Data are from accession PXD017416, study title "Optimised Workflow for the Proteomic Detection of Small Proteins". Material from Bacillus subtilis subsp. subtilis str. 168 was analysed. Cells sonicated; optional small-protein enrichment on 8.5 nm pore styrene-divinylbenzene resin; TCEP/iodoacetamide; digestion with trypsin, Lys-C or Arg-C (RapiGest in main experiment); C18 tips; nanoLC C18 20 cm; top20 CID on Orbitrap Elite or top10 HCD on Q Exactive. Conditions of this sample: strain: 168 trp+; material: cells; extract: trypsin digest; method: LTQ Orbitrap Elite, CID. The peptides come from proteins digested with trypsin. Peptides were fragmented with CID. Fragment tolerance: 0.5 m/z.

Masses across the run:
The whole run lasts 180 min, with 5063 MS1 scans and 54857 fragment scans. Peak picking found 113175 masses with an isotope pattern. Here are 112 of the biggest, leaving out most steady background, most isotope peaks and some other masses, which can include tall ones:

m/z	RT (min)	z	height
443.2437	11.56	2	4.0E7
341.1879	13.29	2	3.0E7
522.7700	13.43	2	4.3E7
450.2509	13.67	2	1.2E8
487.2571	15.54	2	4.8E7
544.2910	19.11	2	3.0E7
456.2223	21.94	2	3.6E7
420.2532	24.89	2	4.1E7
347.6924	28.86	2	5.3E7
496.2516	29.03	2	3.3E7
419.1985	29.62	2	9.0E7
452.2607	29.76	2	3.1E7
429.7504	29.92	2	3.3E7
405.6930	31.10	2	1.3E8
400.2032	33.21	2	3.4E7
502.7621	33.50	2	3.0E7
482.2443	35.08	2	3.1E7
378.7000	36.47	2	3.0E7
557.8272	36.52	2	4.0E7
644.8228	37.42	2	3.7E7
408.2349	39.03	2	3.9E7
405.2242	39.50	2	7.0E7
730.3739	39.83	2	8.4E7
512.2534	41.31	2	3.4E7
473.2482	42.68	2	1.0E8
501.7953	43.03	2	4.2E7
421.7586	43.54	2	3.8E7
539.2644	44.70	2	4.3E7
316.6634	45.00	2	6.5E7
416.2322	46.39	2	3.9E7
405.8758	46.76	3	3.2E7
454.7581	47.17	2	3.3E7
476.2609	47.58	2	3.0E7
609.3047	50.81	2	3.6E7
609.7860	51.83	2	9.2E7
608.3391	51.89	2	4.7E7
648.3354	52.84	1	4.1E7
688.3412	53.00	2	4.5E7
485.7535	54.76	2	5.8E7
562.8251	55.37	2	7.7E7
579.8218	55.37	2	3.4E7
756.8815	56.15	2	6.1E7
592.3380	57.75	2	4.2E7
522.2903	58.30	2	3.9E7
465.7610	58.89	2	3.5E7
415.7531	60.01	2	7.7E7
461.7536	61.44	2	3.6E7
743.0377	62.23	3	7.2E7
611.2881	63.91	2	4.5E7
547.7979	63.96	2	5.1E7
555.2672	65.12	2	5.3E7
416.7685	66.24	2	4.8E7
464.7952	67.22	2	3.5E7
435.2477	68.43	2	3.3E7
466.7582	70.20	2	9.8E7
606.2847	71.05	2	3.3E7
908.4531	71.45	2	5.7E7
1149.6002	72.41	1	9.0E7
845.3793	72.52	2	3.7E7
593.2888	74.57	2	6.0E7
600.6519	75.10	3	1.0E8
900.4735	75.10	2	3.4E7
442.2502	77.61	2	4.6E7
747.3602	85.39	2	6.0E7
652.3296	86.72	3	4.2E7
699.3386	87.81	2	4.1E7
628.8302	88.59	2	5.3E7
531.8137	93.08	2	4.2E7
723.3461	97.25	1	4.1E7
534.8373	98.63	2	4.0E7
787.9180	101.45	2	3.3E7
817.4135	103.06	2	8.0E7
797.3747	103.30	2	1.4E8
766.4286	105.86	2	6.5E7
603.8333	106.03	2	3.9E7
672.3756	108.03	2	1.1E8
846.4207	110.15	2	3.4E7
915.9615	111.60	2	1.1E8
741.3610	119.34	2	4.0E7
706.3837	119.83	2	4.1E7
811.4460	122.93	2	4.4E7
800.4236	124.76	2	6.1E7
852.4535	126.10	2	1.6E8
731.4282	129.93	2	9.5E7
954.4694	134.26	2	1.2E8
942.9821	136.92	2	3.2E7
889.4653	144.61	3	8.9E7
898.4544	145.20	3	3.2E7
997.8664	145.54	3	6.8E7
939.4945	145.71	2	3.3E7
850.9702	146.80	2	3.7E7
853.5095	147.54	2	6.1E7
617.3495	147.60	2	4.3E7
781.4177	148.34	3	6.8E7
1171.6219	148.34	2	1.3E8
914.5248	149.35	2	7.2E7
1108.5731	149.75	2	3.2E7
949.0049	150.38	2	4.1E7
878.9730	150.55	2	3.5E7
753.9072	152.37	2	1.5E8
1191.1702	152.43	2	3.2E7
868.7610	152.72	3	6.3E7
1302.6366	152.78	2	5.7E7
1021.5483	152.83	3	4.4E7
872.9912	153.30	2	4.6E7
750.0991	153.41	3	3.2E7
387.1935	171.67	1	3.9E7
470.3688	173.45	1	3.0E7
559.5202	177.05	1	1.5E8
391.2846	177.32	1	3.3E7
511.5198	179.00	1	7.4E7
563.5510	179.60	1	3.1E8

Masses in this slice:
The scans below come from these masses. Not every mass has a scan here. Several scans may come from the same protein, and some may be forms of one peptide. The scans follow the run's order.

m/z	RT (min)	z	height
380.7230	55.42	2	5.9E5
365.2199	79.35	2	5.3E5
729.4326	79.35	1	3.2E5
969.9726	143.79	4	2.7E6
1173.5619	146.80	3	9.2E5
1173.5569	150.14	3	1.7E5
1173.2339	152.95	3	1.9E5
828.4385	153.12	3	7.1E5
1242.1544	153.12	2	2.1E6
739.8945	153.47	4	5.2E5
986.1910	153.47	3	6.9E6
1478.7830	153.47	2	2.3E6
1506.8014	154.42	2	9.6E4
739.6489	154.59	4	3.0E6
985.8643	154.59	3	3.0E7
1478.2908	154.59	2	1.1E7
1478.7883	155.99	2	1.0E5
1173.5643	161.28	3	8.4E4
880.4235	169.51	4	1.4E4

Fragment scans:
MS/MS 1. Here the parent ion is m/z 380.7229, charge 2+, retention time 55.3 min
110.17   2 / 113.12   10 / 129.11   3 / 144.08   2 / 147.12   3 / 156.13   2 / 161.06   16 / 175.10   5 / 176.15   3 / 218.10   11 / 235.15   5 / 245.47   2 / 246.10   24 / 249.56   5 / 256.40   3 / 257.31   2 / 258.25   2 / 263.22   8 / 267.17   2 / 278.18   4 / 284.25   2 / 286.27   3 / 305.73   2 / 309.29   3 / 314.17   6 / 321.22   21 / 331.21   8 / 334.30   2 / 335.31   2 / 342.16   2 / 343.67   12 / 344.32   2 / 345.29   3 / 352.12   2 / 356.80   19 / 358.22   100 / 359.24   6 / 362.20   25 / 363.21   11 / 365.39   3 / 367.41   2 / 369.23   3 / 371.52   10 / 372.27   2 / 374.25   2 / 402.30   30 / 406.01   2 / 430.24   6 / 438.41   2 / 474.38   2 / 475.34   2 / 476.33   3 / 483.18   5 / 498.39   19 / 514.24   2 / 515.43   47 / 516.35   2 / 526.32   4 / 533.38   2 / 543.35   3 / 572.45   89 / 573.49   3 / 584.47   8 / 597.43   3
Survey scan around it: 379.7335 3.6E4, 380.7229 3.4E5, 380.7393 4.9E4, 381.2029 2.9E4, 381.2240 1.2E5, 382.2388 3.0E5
Assignment: [Carbamidomethyl]-MGIALAK (favoured) or M[Carbamidomethyl]GIALAK (outside chance)
Marked peaks (best match):
110.17   2 none / 113.12   10 none / 129.11   3 y1-H2O / 144.08   2 none / 147.12   3 y1 / 156.13   2 none / 161.06   16 a1 / 175.10   5 none / 176.15   3 none / 218.10   11 a2 or y2 / 235.15   5 none / 245.47   2 none / 246.10   24 b2 / 249.56   5 none / 256.40   3 none / 257.31   2 none / 258.25   2 none / 263.22   8 none / 267.17   2 none / 278.18   4 none / 284.25   2 none / 286.27   3 none / 305.73   2 none / 309.29   3 none / 314.17   6 none / 321.22   21 none / 331.21   8 y3 or a3 / 334.30   2 none / 335.31   2 none / 342.16   2 none / 343.67   12 none / 344.32   2 none / 345.29   3 none / 352.12   2 none / 356.80   19 none / 358.22   100 none / 359.24   6 b3 / 362.20   25 none / 363.21   11 none / 365.39   3 none / 367.41   2 none / 369.23   3 none / 371.52   10 none / 372.27   2 none / 374.25   2 none / 402.30   30 y4 / 406.01   2 none / 430.24   6 b4 / 438.41   2 none / 474.38   2 none / 475.34   2 none / 476.33   3 none / 483.18   5 none / 498.39   19 y5-NH3 / 514.24   2 none / 515.43   47 y5 / 516.35   2 y5+i / 526.32   4 none / 533.38   2 none / 543.35   3 b5 / 572.45   89 y6 / 573.49   3 y6+i / 584.47   8 none / 597.43   3 none

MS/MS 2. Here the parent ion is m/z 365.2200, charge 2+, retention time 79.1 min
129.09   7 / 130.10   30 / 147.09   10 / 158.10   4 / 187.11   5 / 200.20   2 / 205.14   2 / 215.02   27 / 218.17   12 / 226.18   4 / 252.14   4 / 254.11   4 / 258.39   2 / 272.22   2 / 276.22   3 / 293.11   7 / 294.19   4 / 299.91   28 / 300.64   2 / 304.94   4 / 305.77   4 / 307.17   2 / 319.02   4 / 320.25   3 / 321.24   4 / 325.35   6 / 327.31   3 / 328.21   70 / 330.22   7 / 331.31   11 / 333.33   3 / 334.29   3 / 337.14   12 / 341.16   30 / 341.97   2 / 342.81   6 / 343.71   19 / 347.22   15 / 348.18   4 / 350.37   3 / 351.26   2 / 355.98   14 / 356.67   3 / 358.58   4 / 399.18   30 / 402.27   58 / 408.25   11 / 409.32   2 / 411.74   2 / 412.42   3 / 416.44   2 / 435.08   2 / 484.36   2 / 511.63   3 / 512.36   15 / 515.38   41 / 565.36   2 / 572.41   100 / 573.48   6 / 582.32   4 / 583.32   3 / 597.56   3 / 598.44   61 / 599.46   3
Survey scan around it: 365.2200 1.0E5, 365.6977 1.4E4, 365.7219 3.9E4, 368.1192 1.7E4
Assignment: [Delta:H(2)C(2)]-MGIALAK (probable)
Marked peaks:
129.09   7 y1-H2O / 130.10   30 a1 or y1-NH3 / 147.09   10 y1 / 158.10   4 b1 / 187.11   5 a2 / 200.20   2 y2-H2O / 205.14   2 none / 215.02   27 b2 / 218.17   12 y2 / 226.18   4 none / 252.14   4 none / 254.11   4 none / 258.39   2 none / 272.22   2 none / 276.22   3 none / 293.11   7 none / 294.19   4 none / 299.91   28 none / 300.64   2 none / 304.94   4 none / 305.77   4 none / 307.17   2 none / 319.02   4 none / 320.25   3 none / 321.24   4 none / 325.35   6 none / 327.31   3 none / 328.21   70 b3 / 330.22   7 none / 331.31   11 y3 / 333.33   3 none / 334.29   3 none / 337.14   12 none / 341.16   30 none / 341.97   2 none / 342.81   6 none / 343.71   19 none / 347.22   15 none / 348.18   4 none / 350.37   3 none / 351.26   2 none / 355.98   14 none / 356.67   3 none / 358.58   4 none / 399.18   30 b4 / 402.27   58 y4 / 408.25   11 none / 409.32   2 none / 411.74   2 none / 412.42   3 none / 416.44   2 none / 435.08   2 none / 484.36   2 none / 511.63   3 none / 512.36   15 b5 / 515.38   41 y5 / 565.36   2 b6-H2O / 572.41   100 y6 / 573.48   6 y6+i / 582.32   4 none / 583.32   3 none / 597.56   3 none / 598.44   61 none / 599.46   3 none

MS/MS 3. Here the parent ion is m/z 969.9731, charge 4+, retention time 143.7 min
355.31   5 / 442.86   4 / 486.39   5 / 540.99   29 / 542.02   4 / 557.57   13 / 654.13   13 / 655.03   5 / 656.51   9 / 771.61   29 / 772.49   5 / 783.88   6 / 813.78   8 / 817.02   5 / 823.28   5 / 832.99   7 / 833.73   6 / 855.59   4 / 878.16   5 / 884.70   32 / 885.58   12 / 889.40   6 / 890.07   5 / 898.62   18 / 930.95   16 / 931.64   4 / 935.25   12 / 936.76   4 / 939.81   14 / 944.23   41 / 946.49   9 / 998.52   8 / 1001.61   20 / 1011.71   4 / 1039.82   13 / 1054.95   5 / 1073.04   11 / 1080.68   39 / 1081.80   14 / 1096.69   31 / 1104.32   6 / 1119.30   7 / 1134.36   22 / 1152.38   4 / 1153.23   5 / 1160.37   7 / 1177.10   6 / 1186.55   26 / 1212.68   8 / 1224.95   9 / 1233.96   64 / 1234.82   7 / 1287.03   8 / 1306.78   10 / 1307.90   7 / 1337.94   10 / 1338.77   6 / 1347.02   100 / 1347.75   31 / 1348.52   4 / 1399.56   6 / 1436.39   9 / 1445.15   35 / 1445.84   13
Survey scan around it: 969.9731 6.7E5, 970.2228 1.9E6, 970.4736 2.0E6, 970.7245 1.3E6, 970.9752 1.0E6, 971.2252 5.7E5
Assignment: DTTTGDTLC[Carbamidomethyl]DEKDLVILESME[Carbamidomethyl]FPEPVIDVAIEPK (outside chance) or DTTTGDTLC[Carbamidomethyl]DEKDLVILESM[Carbamidomethyl]EFPEPVIDVAIEPK (outside chance) or DTTTGDTLC[Carbamidomethyl]DEKDLVILE[Carbamidomethyl]SMEFPEPVIDVAIEPK (outside chance) or [Carbamidomethyl]-DTTTGDTLC[Carbamidomethyl]DEKDLVILESMEFPEPVIDVAIEPK (outside chance)
Marked peaks (best match):
355.31   5 y3-H2O / 442.86   4 none / 486.39   5 y4 / 540.99   29 y10²⁺ or b10²⁺ / 542.02   4 none / 557.57   13 y5 / 654.13   13 y12²⁺ / 655.03   5 none / 656.51   9 y6 / 771.61   29 y7 / 772.49   5 y7+i / 783.88   6 none / 813.78   8 none / 817.02   5 none / 823.28   5 none / 832.99   7 none / 833.73   6 none / 855.59   4 none / 878.16   5 none / 884.70   32 y8 / 885.58   12 y8+i / 889.40   6 none / 890.07   5 none / 898.62   18 none / 930.95   16 none / 931.64   4 none / 935.25   12 none / 936.76   4 none / 939.81   14 none / 944.23   41 none / 946.49   9 none / 998.52   8 none / 1001.61   20 b18-H2O²⁺ / 1011.71   4 none / 1039.82   13 none / 1054.95   5 none / 1073.04   11 none / 1080.68   39 y10 or b10 / 1081.80   14 none / 1096.69   31 y28³⁺ / 1104.32   6 none / 1119.30   7 none / 1134.36   22 none / 1152.38   4 none / 1153.23   5 none / 1160.37   7 none / 1177.10   6 none / 1186.55   26 none / 1212.68   8 b21²⁺ / 1224.95   9 none / 1233.96   64 none / 1234.82   7 none / 1287.03   8 none / 1306.78   10 y12 / 1307.90   7 y12+i / 1337.94   10 b12 / 1338.77   6 b12+i / 1347.02   100 none / 1347.75   31 none / 1348.52   4 none / 1399.56   6 none / 1436.39   9 none / 1445.15   35 none / 1445.84   13 none

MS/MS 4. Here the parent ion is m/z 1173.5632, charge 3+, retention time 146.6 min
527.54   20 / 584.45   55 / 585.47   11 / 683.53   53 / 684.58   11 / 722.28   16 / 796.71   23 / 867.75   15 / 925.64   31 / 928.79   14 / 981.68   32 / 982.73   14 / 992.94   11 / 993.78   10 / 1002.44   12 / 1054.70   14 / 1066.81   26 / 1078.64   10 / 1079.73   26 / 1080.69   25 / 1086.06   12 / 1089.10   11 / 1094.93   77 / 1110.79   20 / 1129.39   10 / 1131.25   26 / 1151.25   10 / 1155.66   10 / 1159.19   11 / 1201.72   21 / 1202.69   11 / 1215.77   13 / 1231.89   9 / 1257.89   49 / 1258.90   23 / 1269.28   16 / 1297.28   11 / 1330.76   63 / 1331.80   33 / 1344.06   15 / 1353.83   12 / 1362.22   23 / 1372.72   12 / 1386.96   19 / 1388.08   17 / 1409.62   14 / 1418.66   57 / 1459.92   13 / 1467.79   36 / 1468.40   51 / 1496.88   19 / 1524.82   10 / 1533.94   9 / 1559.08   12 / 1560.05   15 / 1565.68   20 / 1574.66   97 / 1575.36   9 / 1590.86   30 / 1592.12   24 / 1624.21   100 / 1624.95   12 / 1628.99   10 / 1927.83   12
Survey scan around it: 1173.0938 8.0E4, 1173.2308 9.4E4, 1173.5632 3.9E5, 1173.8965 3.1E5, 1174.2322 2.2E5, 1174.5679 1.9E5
Assignment: GQFGHVWIEFEPN[Deamidated]EEGAGFEFENAIVGGVVPR (favoured)
Marked peaks:
527.54   20 y5 / 584.45   55 y6 / 585.47   11 y6+i / 683.53   53 y7 / 684.58   11 y7+i / 722.28   16 none / 796.71   23 y8 / 867.75   15 y9 / 925.64   31 b8 / 928.79   14 none / 981.68   32 y10 / 982.73   14 y10+i / 992.94   11 none / 993.78   10 none / 1002.44   12 none / 1054.70   14 b9 / 1066.81   26 none / 1078.64   10 none / 1079.73   26 none / 1080.69   25 none / 1086.06   12 none / 1089.10   11 none / 1094.93   77 y21²⁺ / 1110.79   20 y11 / 1129.39   10 none / 1131.25   26 none / 1151.25   10 none / 1155.66   10 none / 1159.19   11 none / 1201.72   21 b10 / 1202.69   11 b10+i / 1215.77   13 none / 1231.89   9 none / 1257.89   49 y12 / 1258.90   23 y12+i / 1269.28   16 none / 1297.28   11 none / 1330.76   63 b11 / 1331.80   33 b11+i / 1344.06   15 none / 1353.83   12 none / 1362.22   23 b24²⁺ / 1372.72   12 none / 1386.96   19 y13 / 1388.08   17 y13+i / 1409.62   14 none / 1418.66   57 b25²⁺ / 1459.92   13 none / 1467.79   36 none / 1468.40   51 b26²⁺ / 1496.88   19 y27²⁺ or b27²⁺ / 1524.82   10 b13-H2O / 1533.94   9 y14 / 1559.08   12 none / 1560.05   15 none / 1565.68   20 none / 1574.66   97 b29²⁺ / 1575.36   9 none / 1590.86   30 y15 / 1592.12   24 none / 1624.21   100 b30²⁺ / 1624.95   12 none / 1628.99   10 none / 1927.83   12 none

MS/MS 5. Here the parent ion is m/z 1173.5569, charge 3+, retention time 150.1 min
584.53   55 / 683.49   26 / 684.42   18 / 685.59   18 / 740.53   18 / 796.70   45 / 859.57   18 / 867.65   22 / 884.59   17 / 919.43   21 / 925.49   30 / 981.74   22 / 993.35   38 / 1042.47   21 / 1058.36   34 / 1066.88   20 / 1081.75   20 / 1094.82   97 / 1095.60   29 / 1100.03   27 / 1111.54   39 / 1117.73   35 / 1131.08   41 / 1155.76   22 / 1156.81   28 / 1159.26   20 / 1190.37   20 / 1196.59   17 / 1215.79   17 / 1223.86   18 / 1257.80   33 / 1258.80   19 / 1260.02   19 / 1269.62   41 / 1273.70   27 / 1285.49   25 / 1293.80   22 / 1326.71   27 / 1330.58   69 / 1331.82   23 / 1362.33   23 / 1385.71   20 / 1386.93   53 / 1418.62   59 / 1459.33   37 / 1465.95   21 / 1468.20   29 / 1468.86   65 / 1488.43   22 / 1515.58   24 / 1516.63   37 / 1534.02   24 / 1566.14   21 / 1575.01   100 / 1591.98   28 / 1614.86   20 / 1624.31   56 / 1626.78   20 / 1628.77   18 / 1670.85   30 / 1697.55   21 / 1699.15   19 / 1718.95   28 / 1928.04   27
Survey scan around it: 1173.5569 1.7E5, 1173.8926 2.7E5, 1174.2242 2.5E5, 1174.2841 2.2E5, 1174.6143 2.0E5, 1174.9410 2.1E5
Assignment: GQFGHVWIEFEPN[Deamidated]EEGAGFEFENAIVGGVVPR (uncertain) or GQFGHVWIEFEPNEEGAGFEFEN[Deamidated]AIVGGVVPR (outside chance)
Marked peaks (best match):
584.53   55 y6 / 683.49   26 y7 / 684.42   18 none / 685.59   18 none / 740.53   18 none / 796.70   45 y8 / 859.57   18 none / 867.65   22 y9 / 884.59   17 none / 919.43   21 none / 925.49   30 b8 / 981.74   22 y10 / 993.35   38 b18²⁺ / 1042.47   21 none / 1058.36   34 b19-H2O²⁺ / 1066.88   20 b19²⁺ / 1081.75   20 none / 1094.82   97 none / 1095.60   29 none / 1100.03   27 none / 1111.54   39 none / 1117.73   35 none / 1131.08   41 none / 1155.76   22 none / 1156.81   28 none / 1159.26   20 none / 1190.37   20 none / 1196.59   17 none / 1215.79   17 none / 1223.86   18 none / 1257.80   33 y12 / 1258.80   19 y12+i / 1260.02   19 none / 1269.62   41 b22²⁺ / 1273.70   27 none / 1285.49   25 none / 1293.80   22 none / 1326.71   27 b23²⁺ / 1330.58   69 b11 / 1331.82   23 none / 1362.33   23 b24²⁺ / 1385.71   20 none / 1386.93   53 y13 / 1418.62   59 b25²⁺ / 1459.33   37 b26-H2O²⁺ / 1465.95   21 none / 1468.20   29 b26²⁺ / 1468.86   65 none / 1488.43   22 none / 1515.58   24 none / 1516.63   37 none / 1534.02   24 y14 / 1566.14   21 none / 1575.01   100 b29²⁺ / 1591.98   28 none / 1614.86   20 none / 1624.31   56 b30²⁺ / 1626.78   20 none / 1628.77   18 none / 1670.85   30 none / 1697.55   21 none / 1699.15   19 none / 1718.95   28 y17 / 1928.04   27 none

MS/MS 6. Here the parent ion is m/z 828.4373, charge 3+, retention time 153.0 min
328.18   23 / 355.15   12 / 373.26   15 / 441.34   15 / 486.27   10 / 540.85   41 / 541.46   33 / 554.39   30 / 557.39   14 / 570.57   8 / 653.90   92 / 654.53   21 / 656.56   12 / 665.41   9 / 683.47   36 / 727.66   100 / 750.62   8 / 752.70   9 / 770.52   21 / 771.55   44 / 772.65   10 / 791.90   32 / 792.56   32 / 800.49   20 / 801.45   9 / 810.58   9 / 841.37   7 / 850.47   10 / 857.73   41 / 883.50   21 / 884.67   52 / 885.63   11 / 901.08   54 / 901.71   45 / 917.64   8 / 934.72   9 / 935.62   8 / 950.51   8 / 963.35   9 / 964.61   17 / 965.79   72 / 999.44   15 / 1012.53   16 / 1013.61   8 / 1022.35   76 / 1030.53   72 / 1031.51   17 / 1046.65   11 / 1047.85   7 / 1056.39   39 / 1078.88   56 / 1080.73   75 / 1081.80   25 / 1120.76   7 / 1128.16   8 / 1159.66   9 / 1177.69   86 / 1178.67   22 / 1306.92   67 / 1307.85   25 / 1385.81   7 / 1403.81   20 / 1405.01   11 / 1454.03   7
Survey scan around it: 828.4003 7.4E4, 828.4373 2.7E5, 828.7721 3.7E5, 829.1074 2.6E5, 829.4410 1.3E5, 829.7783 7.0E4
Assignment: DLVILESMEFPEPVIDVAIEPK (secure)
Marked peaks:
328.18   23 b3 / 355.15   12 none / 373.26   15 y3 / 441.34   15 b4 / 486.27   10 y4 / 540.85   41 y10²⁺ / 541.46   33 none / 554.39   30 b5 / 557.39   14 y5 / 570.57   8 none / 653.90   92 y12²⁺ / 654.53   21 none / 656.56   12 y6 / 665.41   9 b6-H2O / 683.47   36 b6 / 727.66   100 y13²⁺ / 750.62   8 none / 752.70   9 none / 770.52   21 b7 / 771.55   44 y7 / 772.65   10 y7+i / 791.90   32 y14²⁺ / 792.56   32 none / 800.49   20 b14²⁺ / 801.45   9 none / 810.58   9 none / 841.37   7 none / 850.47   10 none / 857.73   41 y15²⁺ / 883.50   21 b8-H2O / 884.67   52 y8 / 885.63   11 y8+i / 901.08   54 y16²⁺ / 901.71   45 none / 917.64   8 none / 934.72   9 none / 935.62   8 none / 950.51   8 none / 963.35   9 none / 964.61   17 none / 965.79   72 y17²⁺ / 999.44   15 b18²⁺ / 1012.53   16 b9-H2O / 1013.61   8 b9-H2O+i / 1022.35   76 y18²⁺ / 1030.53   72 b9 / 1031.51   17 b9+i / 1046.65   11 none / 1047.85   7 none / 1056.39   39 b19²⁺ / 1078.88   56 y19²⁺ / 1080.73   75 y10 / 1081.80   25 y10+i / 1120.76   7 b20²⁺ / 1128.16   8 y20²⁺ / 1159.66   9 b10-H2O / 1177.69   86 b10 / 1178.67   22 b10+i / 1306.92   67 y12 / 1307.85   25 y12+i / 1385.81   7 b12-H2O / 1403.81   20 b12 / 1405.01   11 b12+i / 1454.03   7 y13

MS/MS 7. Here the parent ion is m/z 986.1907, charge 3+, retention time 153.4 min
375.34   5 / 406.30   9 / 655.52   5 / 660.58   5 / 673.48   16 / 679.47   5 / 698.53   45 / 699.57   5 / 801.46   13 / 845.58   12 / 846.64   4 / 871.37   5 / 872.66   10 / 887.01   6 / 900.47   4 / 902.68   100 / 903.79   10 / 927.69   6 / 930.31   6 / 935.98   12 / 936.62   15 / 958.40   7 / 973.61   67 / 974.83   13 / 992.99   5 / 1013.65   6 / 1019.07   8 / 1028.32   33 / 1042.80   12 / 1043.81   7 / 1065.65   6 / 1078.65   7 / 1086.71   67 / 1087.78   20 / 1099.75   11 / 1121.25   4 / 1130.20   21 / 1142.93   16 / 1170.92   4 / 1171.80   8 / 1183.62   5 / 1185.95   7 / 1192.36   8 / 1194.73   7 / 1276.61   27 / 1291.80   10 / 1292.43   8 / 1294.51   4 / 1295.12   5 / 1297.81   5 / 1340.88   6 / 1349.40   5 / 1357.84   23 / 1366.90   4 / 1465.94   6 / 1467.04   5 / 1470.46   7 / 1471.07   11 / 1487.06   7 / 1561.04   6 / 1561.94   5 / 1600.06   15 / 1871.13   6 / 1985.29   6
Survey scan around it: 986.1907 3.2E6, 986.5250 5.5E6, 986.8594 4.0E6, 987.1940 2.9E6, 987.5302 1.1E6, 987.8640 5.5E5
Assignment: EYIPAVQAGLEDALEN[Deamidated]GVLAGFPLIDIK (probable)
Marked peaks:
375.34   5 y3 / 406.30   9 b3 / 655.52   5 b6-H2O / 660.58   5 none / 673.48   16 b6 / 679.47   5 none / 698.53   45 y6 / 699.57   5 y6+i / 801.46   13 b7 / 845.58   12 y7 / 846.64   4 y7+i / 871.37   5 none / 872.66   10 b8 / 887.01   6 none / 900.47   4 none / 902.68   100 y8 / 903.79   10 y8+i / 927.69   6 none / 930.31   6 none / 935.98   12 b18²⁺ / 936.62   15 none / 958.40   7 y18²⁺ / 973.61   67 y9 / 974.83   13 none / 992.99   5 none / 1013.65   6 none / 1019.07   8 b20-H2O²⁺ / 1028.32   33 b20²⁺ / 1042.80   12 b10 / 1043.81   7 b10+i / 1065.65   6 none / 1078.65   7 y21²⁺ / 1086.71   67 y10 / 1087.78   20 y10+i / 1099.75   11 none / 1121.25   4 b22-H2O²⁺ / 1130.20   21 b22²⁺ / 1142.93   16 y22²⁺ / 1170.92   4 none / 1171.80   8 b11 / 1183.62   5 none / 1185.95   7 y11 / 1192.36   8 y23²⁺ / 1194.73   7 none / 1276.61   27 y25²⁺ / 1291.80   10 b25²⁺ / 1292.43   8 none / 1294.51   4 none / 1295.12   5 none / 1297.81   5 none / 1340.88   6 none / 1349.40   5 b26²⁺ / 1357.84   23 y13 or b13 / 1366.90   4 none / 1465.94   6 none / 1467.04   5 none / 1470.46   7 none / 1471.07   11 b14 / 1487.06   7 y14 / 1561.04   6 none / 1561.94   5 none / 1600.06   15 y15 or b15 / 1871.13   6 b18 / 1985.29   6 none

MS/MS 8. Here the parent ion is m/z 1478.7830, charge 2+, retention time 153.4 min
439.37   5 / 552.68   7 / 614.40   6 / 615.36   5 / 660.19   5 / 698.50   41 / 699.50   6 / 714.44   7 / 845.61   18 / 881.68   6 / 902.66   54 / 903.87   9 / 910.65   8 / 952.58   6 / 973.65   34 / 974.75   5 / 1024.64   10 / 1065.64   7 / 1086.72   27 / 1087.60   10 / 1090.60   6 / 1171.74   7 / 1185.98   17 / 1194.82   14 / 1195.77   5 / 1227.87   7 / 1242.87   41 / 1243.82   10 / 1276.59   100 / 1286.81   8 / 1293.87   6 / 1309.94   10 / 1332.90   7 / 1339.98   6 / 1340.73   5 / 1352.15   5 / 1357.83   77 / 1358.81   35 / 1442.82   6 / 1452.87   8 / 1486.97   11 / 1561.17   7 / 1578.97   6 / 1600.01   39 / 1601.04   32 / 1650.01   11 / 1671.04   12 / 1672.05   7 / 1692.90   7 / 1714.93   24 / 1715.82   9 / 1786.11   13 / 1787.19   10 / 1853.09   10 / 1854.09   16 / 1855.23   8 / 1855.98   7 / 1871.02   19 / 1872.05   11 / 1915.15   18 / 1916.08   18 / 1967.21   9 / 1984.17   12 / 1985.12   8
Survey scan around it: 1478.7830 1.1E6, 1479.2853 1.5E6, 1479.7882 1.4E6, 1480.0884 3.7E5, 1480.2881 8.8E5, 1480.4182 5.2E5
Same neutral mass as scan 7, at another charge and at about the same time. Recurring here: that scan's y6, y7, y8, y9, y10, y11, y14 and y25²⁺.
Assignment: EYIPAVQAGLEDALEN[Deamidated]GVLAGFPLIDIK (probable)
Marked peaks:
439.37   5 none / 552.68   7 none / 614.40   6 none / 615.36   5 none / 660.19   5 none / 698.50   41 y6 / 699.50   6 y6+i / 714.44   7 none / 845.61   18 y7 / 881.68   6 none / 902.66   54 y8 / 903.87   9 none / 910.65   8 none / 952.58   6 none / 973.65   34 y9 / 974.75   5 y9+i / 1024.64   10 b10-H2O / 1065.64   7 none / 1086.72   27 y10 / 1087.60   10 y10+i / 1090.60   6 none / 1171.74   7 b11 / 1185.98   17 y11 / 1194.82   14 none / 1195.77   5 none / 1227.87   7 y24²⁺ / 1242.87   41 y12 / 1243.82   10 y12+i / 1276.59   100 y25²⁺ / 1286.81   8 b12 / 1293.87   6 none / 1309.94   10 none / 1332.90   7 y26²⁺ / 1339.98   6 none / 1340.73   5 none / 1352.15   5 none / 1357.83   77 y13 or b13 / 1358.81   35 none / 1442.82   6 a14 / 1452.87   8 b14-H2O / 1486.97   11 y14 / 1561.17   7 none / 1578.97   6 none / 1600.01   39 y15 / 1601.04   32 y15+i / 1650.01   11 none / 1671.04   12 y16 / 1672.05   7 y16+i / 1692.90   7 none / 1714.93   24 b16 / 1715.82   9 b16+i / 1786.11   13 y17 / 1787.19   10 y17+i / 1853.09   10 b18-H2O / 1854.09   16 b18-NH3 / 1855.23   8 b18-NH3+i / 1855.98   7 none / 1871.02   19 b18 / 1872.05   11 b18+i / 1915.15   18 y18 / 1916.08   18 y18+i / 1967.21   9 b19-NH3 / 1984.17   12 b19 / 1985.12   8 b19+i

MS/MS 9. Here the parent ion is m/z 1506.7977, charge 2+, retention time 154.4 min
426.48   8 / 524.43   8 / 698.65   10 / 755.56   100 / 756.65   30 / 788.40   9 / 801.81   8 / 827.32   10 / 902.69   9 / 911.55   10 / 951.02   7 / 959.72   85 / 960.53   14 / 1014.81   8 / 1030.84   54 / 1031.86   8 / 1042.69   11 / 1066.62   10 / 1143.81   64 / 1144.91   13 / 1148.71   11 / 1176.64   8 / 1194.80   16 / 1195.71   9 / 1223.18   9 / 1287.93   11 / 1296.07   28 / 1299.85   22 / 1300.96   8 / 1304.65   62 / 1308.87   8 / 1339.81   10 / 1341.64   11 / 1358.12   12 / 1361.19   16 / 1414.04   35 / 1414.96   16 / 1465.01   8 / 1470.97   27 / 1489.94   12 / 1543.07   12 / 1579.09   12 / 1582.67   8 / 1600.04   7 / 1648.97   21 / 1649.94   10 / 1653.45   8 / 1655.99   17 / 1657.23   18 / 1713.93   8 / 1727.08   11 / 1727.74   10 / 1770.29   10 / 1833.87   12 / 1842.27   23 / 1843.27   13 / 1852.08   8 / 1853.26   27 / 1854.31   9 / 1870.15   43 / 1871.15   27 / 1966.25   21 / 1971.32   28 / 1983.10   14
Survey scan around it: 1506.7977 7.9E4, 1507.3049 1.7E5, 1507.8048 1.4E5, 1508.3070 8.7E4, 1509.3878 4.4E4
Relative to scan 8, the neutral mass is about 56.03 Da heavier. Shifted by that mass: scan 8's y14 to 1543.07, y15 to 1655.99, y16 to 1727.08, y17 to 1842.27, y18 to 1971.32.
Assignment: EYIPAVQAGLEDALENGVLAGFPLID[Carbamidomethyl]IK (favoured) or EYIPAVQAGLEDALENGVLAGFPLIDIK[Carbamidomethyl] (outside chance)
Marked peaks (best match):
426.48   8 none / 524.43   8 none / 698.65   10 none / 755.56   100 y6 / 756.65   30 y6+i / 788.40   9 none / 801.81   8 b7 / 827.32   10 none / 902.69   9 y7 / 911.55   10 b9-H2O / 951.02   7 none / 959.72   85 y8 / 960.53   14 y8+i / 1014.81   8 a10 / 1030.84   54 y9 / 1031.86   8 y9+i / 1042.69   11 b10 / 1066.62   10 none / 1143.81   64 y10 / 1144.91   13 y10+i / 1148.71   11 none / 1176.64   8 none / 1194.80   16 none / 1195.71   9 none / 1223.18   9 none / 1287.93   11 none / 1296.07   28 none / 1299.85   22 y12 / 1300.96   8 y12+i / 1304.65   62 y25²⁺ / 1308.87   8 none / 1339.81   10 b13-H2O / 1341.64   11 none / 1358.12   12 none / 1361.19   16 y26²⁺ / 1414.04   35 y13 / 1414.96   16 y13+i / 1465.01   8 none / 1470.97   27 b14 / 1489.94   12 none / 1543.07   12 y14 / 1579.09   12 none / 1582.67   8 none / 1600.04   7 b15 / 1648.97   21 none / 1649.94   10 none / 1653.45   8 none / 1655.99   17 y15 / 1657.23   18 none / 1713.93   8 b16 / 1727.08   11 y16 / 1727.74   10 none / 1770.29   10 none / 1833.87   12 none / 1842.27   23 y17 / 1843.27   13 y17+i / 1852.08   8 b18-H2O / 1853.26   27 none / 1854.31   9 none / 1870.15   43 b18 / 1871.15   27 b18+i / 1966.25   21 b19-NH3 / 1971.32   28 y18 / 1983.10   14 b19

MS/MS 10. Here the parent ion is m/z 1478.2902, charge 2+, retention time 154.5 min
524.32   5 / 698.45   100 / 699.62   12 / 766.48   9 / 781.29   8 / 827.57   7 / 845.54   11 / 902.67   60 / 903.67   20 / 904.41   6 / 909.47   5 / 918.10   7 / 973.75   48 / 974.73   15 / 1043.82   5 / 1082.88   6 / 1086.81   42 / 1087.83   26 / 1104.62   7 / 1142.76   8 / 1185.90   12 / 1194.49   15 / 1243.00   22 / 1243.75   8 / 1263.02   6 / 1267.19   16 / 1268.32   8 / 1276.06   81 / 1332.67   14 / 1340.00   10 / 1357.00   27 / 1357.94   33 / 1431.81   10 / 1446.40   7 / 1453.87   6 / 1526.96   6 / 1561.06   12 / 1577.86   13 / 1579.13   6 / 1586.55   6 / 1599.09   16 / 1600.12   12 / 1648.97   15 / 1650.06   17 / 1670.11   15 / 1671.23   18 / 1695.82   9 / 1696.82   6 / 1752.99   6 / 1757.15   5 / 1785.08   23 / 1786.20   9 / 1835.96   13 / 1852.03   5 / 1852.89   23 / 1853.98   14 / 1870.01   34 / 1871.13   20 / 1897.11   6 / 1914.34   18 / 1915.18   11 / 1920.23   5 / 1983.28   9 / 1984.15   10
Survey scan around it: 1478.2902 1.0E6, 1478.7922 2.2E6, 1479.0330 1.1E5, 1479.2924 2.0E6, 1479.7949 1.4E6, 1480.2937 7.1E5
Relative to scan 7, this peptide measures about 0.98 Da lighter. Recurring here: scan 7's y6, y7, y8, y9, y10 and y11.
Assignment: EYIPAVQAGLEDALENGVLAGFPLIDIK (secure)
Marked peaks:
524.32   5 none / 698.45   100 y6 / 699.62   12 y6+i / 766.48   9 none / 781.29   8 none / 827.57   7 y7-H2O / 845.54   11 y7 / 902.67   60 y8 / 903.67   20 y8+i / 904.41   6 none / 909.47   5 none / 918.10   7 none / 973.75   48 y9 / 974.73   15 y9+i / 1043.82   5 none / 1082.88   6 none / 1086.81   42 y10 / 1087.83   26 y10+i / 1104.62   7 none / 1142.76   8 none / 1185.90   12 y11 / 1194.49   15 none / 1243.00   22 y12 / 1243.75   8 none / 1263.02   6 none / 1267.19   16 none / 1268.32   8 none / 1276.06   81 y25²⁺ / 1332.67   14 y26²⁺ / 1340.00   10 y13-NH3 or b13-H2O / 1357.00   27 y13 / 1357.94   33 b13 / 1431.81   10 none / 1446.40   7 none / 1453.87   6 b14-NH3 / 1526.96   6 none / 1561.06   12 none / 1577.86   13 none / 1579.13   6 none / 1586.55   6 none / 1599.09   16 y15 / 1600.12   12 y15+i / 1648.97   15 none / 1650.06   17 none / 1670.11   15 y16 / 1671.23   18 y16+i / 1695.82   9 none / 1696.82   6 none / 1752.99   6 b17-H2O / 1757.15   5 none / 1785.08   23 y17 / 1786.20   9 y17+i / 1835.96   13 none / 1852.03   5 b18-H2O / 1852.89   23 none / 1853.98   14 none / 1870.01   34 b18 / 1871.13   20 b18+i / 1897.11   6 y18-NH3 / 1914.34   18 y18 / 1915.18   11 y18+i / 1920.23   5 none / 1983.28   9 b19 / 1984.15   10 b19+i

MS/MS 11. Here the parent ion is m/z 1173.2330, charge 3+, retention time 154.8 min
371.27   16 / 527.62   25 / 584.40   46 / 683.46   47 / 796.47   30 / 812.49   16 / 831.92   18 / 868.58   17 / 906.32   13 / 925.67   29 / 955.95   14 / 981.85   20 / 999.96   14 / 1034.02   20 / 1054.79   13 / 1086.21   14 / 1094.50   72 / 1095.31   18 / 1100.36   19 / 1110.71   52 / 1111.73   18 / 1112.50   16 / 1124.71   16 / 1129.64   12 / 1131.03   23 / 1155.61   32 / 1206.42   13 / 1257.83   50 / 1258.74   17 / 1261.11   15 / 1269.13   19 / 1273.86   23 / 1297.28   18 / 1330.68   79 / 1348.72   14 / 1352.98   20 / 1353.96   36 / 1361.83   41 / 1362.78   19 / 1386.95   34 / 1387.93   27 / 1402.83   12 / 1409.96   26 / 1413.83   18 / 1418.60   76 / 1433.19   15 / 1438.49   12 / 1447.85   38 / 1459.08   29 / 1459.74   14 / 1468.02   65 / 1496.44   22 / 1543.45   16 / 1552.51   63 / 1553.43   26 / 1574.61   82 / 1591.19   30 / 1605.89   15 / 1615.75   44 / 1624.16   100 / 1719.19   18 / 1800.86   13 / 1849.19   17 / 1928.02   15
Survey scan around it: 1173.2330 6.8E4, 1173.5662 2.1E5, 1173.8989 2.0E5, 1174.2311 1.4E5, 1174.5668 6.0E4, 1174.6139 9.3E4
Assignment: GQFGHVWIEFEPNEEGAGFEFENAIVGGVVPR (secure)
Marked peaks:
371.27   16 y3 / 527.62   25 none / 584.40   46 y6 / 683.46   47 y7 / 796.47   30 y8 / 812.49   16 b7 / 831.92   18 y16²⁺ / 868.58   17 none / 906.32   13 none / 925.67   29 b8 / 955.95   14 none / 981.85   20 y10 / 999.96   14 none / 1034.02   20 none / 1054.79   13 b9 / 1086.21   14 none / 1094.50   72 y21²⁺ / 1095.31   18 none / 1100.36   19 none / 1110.71   52 y11 / 1111.73   18 y11+i / 1112.50   16 none / 1124.71   16 none / 1129.64   12 none / 1131.03   23 b20²⁺ / 1155.61   32 none / 1206.42   13 none / 1257.83   50 y12 / 1258.74   17 y12+i / 1261.11   15 none / 1269.13   19 b22²⁺ / 1273.86   23 none / 1297.28   18 y24²⁺ / 1330.68   79 b11 / 1348.72   14 none / 1352.98   20 none / 1353.96   36 y25²⁺ / 1361.83   41 b24²⁺ / 1362.78   19 none / 1386.95   34 y13 / 1387.93   27 y13+i / 1402.83   12 none / 1409.96   26 none / 1413.83   18 none / 1418.60   76 b25²⁺ / 1433.19   15 none / 1438.49   12 none / 1447.85   38 none / 1459.08   29 none / 1459.74   14 none / 1468.02   65 b26²⁺ / 1496.44   22 b27²⁺ or y27²⁺ / 1543.45   16 none / 1552.51   63 none / 1553.43   26 none / 1574.61   82 b29²⁺ / 1591.19   30 y15 / 1605.89   15 none / 1615.75   44 none / 1624.16   100 b30²⁺ / 1719.19   18 y17 / 1800.86   13 none / 1849.19   17 none / 1928.02   15 b17

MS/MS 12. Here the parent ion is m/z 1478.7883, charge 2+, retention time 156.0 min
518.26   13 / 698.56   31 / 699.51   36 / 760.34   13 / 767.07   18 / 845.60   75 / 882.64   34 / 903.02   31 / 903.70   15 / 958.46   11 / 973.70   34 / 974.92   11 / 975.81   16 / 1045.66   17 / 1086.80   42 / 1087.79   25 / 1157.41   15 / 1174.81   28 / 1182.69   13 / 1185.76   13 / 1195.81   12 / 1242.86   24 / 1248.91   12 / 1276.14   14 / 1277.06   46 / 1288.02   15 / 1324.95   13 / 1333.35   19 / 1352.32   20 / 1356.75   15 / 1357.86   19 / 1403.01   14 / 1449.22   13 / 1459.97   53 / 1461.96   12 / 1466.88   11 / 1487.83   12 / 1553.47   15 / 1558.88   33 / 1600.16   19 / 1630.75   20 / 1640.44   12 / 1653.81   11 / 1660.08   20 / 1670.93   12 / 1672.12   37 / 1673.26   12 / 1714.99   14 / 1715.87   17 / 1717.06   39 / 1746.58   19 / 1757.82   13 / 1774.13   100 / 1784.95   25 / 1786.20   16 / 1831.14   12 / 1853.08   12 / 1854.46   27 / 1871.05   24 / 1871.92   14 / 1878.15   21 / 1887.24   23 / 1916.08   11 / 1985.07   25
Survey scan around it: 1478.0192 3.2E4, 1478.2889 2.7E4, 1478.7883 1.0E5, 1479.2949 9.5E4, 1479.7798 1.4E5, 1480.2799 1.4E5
Same precursor as scan 8, but 3 min later. The peaks in common include scan 8's b18, y6, y7, y9, y10, y11, y12 and y16.
Assignment: EYIPAVQAGLEDALEN[Deamidated]GVLAGFPLIDIK (favoured)
Marked peaks:
518.26   13 none / 698.56   31 y6 / 699.51   36 none / 760.34   13 none / 767.07   18 none / 845.60   75 y7 / 882.64   34 none / 903.02   31 none / 903.70   15 none / 958.46   11 none / 973.70   34 y9 / 974.92   11 none / 975.81   16 none / 1045.66   17 none / 1086.80   42 y10 / 1087.79   25 y10+i / 1157.41   15 none / 1174.81   28 none / 1182.69   13 none / 1185.76   13 y11 / 1195.81   12 none / 1242.86   24 y12 / 1248.91   12 none / 1276.14   14 none / 1277.06   46 none / 1288.02   15 none / 1324.95   13 none / 1333.35   19 none / 1352.32   20 none / 1356.75   15 none / 1357.86   19 y13 or b13 / 1403.01   14 none / 1449.22   13 none / 1459.97   53 none / 1461.96   12 none / 1466.88   11 none / 1487.83   12 none / 1553.47   15 none / 1558.88   33 none / 1600.16   19 none / 1630.75   20 none / 1640.44   12 none / 1653.81   11 none / 1660.08   20 none / 1670.93   12 y16 / 1672.12   37 none / 1673.26   12 none / 1714.99   14 b16 / 1715.87   17 b16+i / 1717.06   39 none / 1746.58   19 none / 1757.82   13 none / 1774.13   100 none / 1784.95   25 none / 1786.20   16 none / 1831.14   12 none / 1853.08   12 b18-H2O / 1854.46   27 none / 1871.05   24 b18 / 1871.92   14 b18+i / 1878.15   21 none / 1887.24   23 none / 1916.08   11 none / 1985.07   25 none

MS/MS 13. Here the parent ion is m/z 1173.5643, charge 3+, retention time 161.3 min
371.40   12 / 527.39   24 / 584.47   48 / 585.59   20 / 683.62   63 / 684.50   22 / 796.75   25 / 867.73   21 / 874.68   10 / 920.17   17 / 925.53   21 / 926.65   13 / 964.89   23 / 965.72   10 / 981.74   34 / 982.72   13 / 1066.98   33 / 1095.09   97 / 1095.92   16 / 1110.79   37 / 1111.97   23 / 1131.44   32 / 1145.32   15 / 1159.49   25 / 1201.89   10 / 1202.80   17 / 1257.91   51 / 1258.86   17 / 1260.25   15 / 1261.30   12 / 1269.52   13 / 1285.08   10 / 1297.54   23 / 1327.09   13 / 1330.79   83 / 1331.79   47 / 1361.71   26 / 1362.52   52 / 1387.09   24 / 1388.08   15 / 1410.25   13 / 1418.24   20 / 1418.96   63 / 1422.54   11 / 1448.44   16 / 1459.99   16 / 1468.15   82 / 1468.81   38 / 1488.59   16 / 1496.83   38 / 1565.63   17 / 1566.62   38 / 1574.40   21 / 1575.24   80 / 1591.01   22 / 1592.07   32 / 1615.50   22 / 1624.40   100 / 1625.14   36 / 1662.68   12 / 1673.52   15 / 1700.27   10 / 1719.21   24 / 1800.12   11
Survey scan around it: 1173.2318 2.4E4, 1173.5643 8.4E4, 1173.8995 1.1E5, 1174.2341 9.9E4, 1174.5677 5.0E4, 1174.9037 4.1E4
Compared with scan 11, this peptide measures about 0.99 Da heavier. The peaks in common include that scan's y3, y6, y7, y8, y10, y11, y12 and y15.
Assignment: GQFGHVWIEFEPN[Deamidated]EEGAGFEFENAIVGGVVPR (probable)
Marked peaks:
371.40   12 y3 / 527.39   24 b5 or y5 / 584.47   48 y6 / 585.59   20 y6+i / 683.62   63 y7 / 684.50   22 y7+i / 796.75   25 y8 / 867.73   21 y9 / 874.68   10 none / 920.17   17 none / 925.53   21 b8 / 926.65   13 b8+i / 964.89   23 none / 965.72   10 none / 981.74   34 y10 / 982.72   13 y10+i / 1066.98   33 b19²⁺ / 1095.09   97 y21²⁺ / 1095.92   16 none / 1110.79   37 y11 / 1111.97   23 y11+i / 1131.44   32 b20²⁺ / 1145.32   15 none / 1159.49   25 none / 1201.89   10 none / 1202.80   17 none / 1257.91   51 y12 / 1258.86   17 y12+i / 1260.25   15 none / 1261.30   12 none / 1269.52   13 b22²⁺ / 1285.08   10 none / 1297.54   23 none / 1327.09   13 none / 1330.79   83 b11 / 1331.79   47 b11+i / 1361.71   26 none / 1362.52   52 b24²⁺ / 1387.09   24 none / 1388.08   15 none / 1410.25   13 none / 1418.24   20 none / 1418.96   63 b25²⁺ / 1422.54   11 none / 1448.44   16 none / 1459.99   16 none / 1468.15   82 b26²⁺ / 1468.81   38 none / 1488.59   16 none / 1496.83   38 b27²⁺ or y27²⁺ / 1565.63   17 y28²⁺ / 1566.62   38 none / 1574.40   21 none / 1575.24   80 none / 1591.01   22 y15 / 1592.07   32 none / 1615.50   22 b30-H2O²⁺ / 1624.40   100 b30²⁺ / 1625.14   36 none / 1662.68   12 none / 1673.52   15 none / 1700.27   10 none / 1719.21   24 none / 1800.12   11 none

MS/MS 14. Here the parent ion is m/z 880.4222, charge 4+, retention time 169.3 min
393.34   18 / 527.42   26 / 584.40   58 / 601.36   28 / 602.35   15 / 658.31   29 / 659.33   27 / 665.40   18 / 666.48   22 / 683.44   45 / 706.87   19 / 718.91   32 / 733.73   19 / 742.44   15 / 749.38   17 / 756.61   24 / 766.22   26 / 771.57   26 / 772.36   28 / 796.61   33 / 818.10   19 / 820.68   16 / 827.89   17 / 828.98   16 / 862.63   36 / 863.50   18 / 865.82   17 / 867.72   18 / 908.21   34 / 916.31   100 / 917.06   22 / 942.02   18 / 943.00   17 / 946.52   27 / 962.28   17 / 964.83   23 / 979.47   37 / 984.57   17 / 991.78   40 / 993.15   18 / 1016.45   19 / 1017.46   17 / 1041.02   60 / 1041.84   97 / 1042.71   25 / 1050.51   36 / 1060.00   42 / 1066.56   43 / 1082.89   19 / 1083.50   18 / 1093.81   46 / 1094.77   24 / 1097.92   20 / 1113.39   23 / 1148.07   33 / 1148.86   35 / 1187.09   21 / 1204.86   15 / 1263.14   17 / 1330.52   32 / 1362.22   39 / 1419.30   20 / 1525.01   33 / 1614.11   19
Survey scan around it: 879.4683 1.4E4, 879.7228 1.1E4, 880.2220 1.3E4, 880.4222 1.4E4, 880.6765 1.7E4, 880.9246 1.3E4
Assignment: GQFGHVWIEFEPN[Deamidated]EEGAGFEFENAIVGGVVPR (uncertain) or GQFGHVWIEFEPNEEGAGFEFEN[Deamidated]AIVGGVVPR (outside chance)
Marked peaks (best match):
393.34   18 none / 527.42   26 y5 / 584.40   58 y6 / 601.36   28 b10²⁺ / 602.35   15 none / 658.31   29 none / 659.33   27 none / 665.40   18 y7-H2O / 666.48   22 none / 683.44   45 y7 / 706.87   19 none / 718.91   32 none / 733.73   19 none / 742.44   15 none / 749.38   17 none / 756.61   24 none / 766.22   26 none / 771.57   26 none / 772.36   28 none / 796.61   33 y8 / 818.10   19 none / 820.68   16 none / 827.89   17 none / 828.98   16 none / 862.63   36 none / 863.50   18 none / 865.82   17 none / 867.72   18 y9 / 908.21   34 none / 916.31   100 none / 917.06   22 none / 942.02   18 none / 943.00   17 none / 946.52   27 none / 962.28   17 none / 964.83   23 b17²⁺ / 979.47   37 none / 984.57   17 b18-H2O²⁺ / 991.78   40 none / 993.15   18 none / 1016.45   19 none / 1017.46   17 none / 1041.02   60 none / 1041.84   97 none / 1042.71   25 none / 1050.51   36 none / 1060.00   42 none / 1066.56   43 none / 1082.89   19 none / 1083.50   18 none / 1093.81   46 none / 1094.77   24 none / 1097.92   20 none / 1113.39   23 none / 1148.07   33 none / 1148.86   35 none / 1187.09   21 none / 1204.86   15 b21²⁺ / 1263.14   17 none / 1330.52   32 b11 / 1362.22   39 b24²⁺ / 1419.30   20 none / 1525.01   33 b28²⁺ / 1614.11   19 none

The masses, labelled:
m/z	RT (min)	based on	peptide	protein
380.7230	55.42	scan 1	[Carbamidomethyl]-MGIALAK (site uncertain)	fusA
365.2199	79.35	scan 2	[Delta:H(2)C(2)]-MGIALAK	fusA
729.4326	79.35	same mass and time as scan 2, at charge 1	[Delta:H(2)C(2)]-MGIALAK	fusA
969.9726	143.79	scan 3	DTTTGDTLC[Carbamidomethyl]DEKDLVILESME[Carbamidomethyl]FPEPVIDVAIEPK (only a guess)	fusA, if the peptide is right
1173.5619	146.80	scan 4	GQFGHVWIEFEPN[Deamidated]EEGAGFEFENAIVGGVVPR (uncertain)	fusA, if the peptide is right
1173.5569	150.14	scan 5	GQFGHVWIEFEPN[Deamidated]EEGAGFEFENAIVGGVVPR (uncertain)	fusA, if the peptide is right
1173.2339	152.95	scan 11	GQFGHVWIEFEPNEEGAGFEFENAIVGGVVPR	fusA
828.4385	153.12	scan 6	DLVILESMEFPEPVIDVAIEPK	fusA
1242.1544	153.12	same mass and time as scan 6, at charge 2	DLVILESMEFPEPVIDVAIEPK	fusA
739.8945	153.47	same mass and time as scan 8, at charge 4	EYIPAVQAGLEDALEN[Deamidated]GVLAGFPLIDIK	fusA
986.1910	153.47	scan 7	EYIPAVQAGLEDALEN[Deamidated]GVLAGFPLIDIK	fusA
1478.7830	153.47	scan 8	EYIPAVQAGLEDALEN[Deamidated]GVLAGFPLIDIK	fusA
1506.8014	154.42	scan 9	EYIPAVQAGLEDALENGVLAGFPLID[Carbamidomethyl]IK (uncertain)	fusA, if the peptide is right
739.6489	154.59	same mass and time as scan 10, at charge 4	EYIPAVQAGLEDALENGVLAGFPLIDIK	fusA
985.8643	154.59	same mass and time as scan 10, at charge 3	EYIPAVQAGLEDALENGVLAGFPLIDIK	fusA
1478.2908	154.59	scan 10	EYIPAVQAGLEDALENGVLAGFPLIDIK	fusA
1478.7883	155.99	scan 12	EYIPAVQAGLEDALEN[Deamidated]GVLAGFPLIDIK (uncertain)	fusA, if the peptide is right
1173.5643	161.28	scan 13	GQFGHVWIEFEPN[Deamidated]EEGAGFEFENAIVGGVVPR	fusA
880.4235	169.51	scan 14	GQFGHVWIEFEPN[Deamidated]EEGAGFEFENAIVGGVVPR (only a guess)	fusA, if the peptide is right

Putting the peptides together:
- Scans 1, 2, 6, 7, 8, 10, 11 and 13: 4 peptides of Elongation factor G (fusA, P80868). These scans cover residues 393-414, 422-428 and 503-562 of its 692 residues. Scans 3, 4, 5, 9, 12 and 14 may belong here too.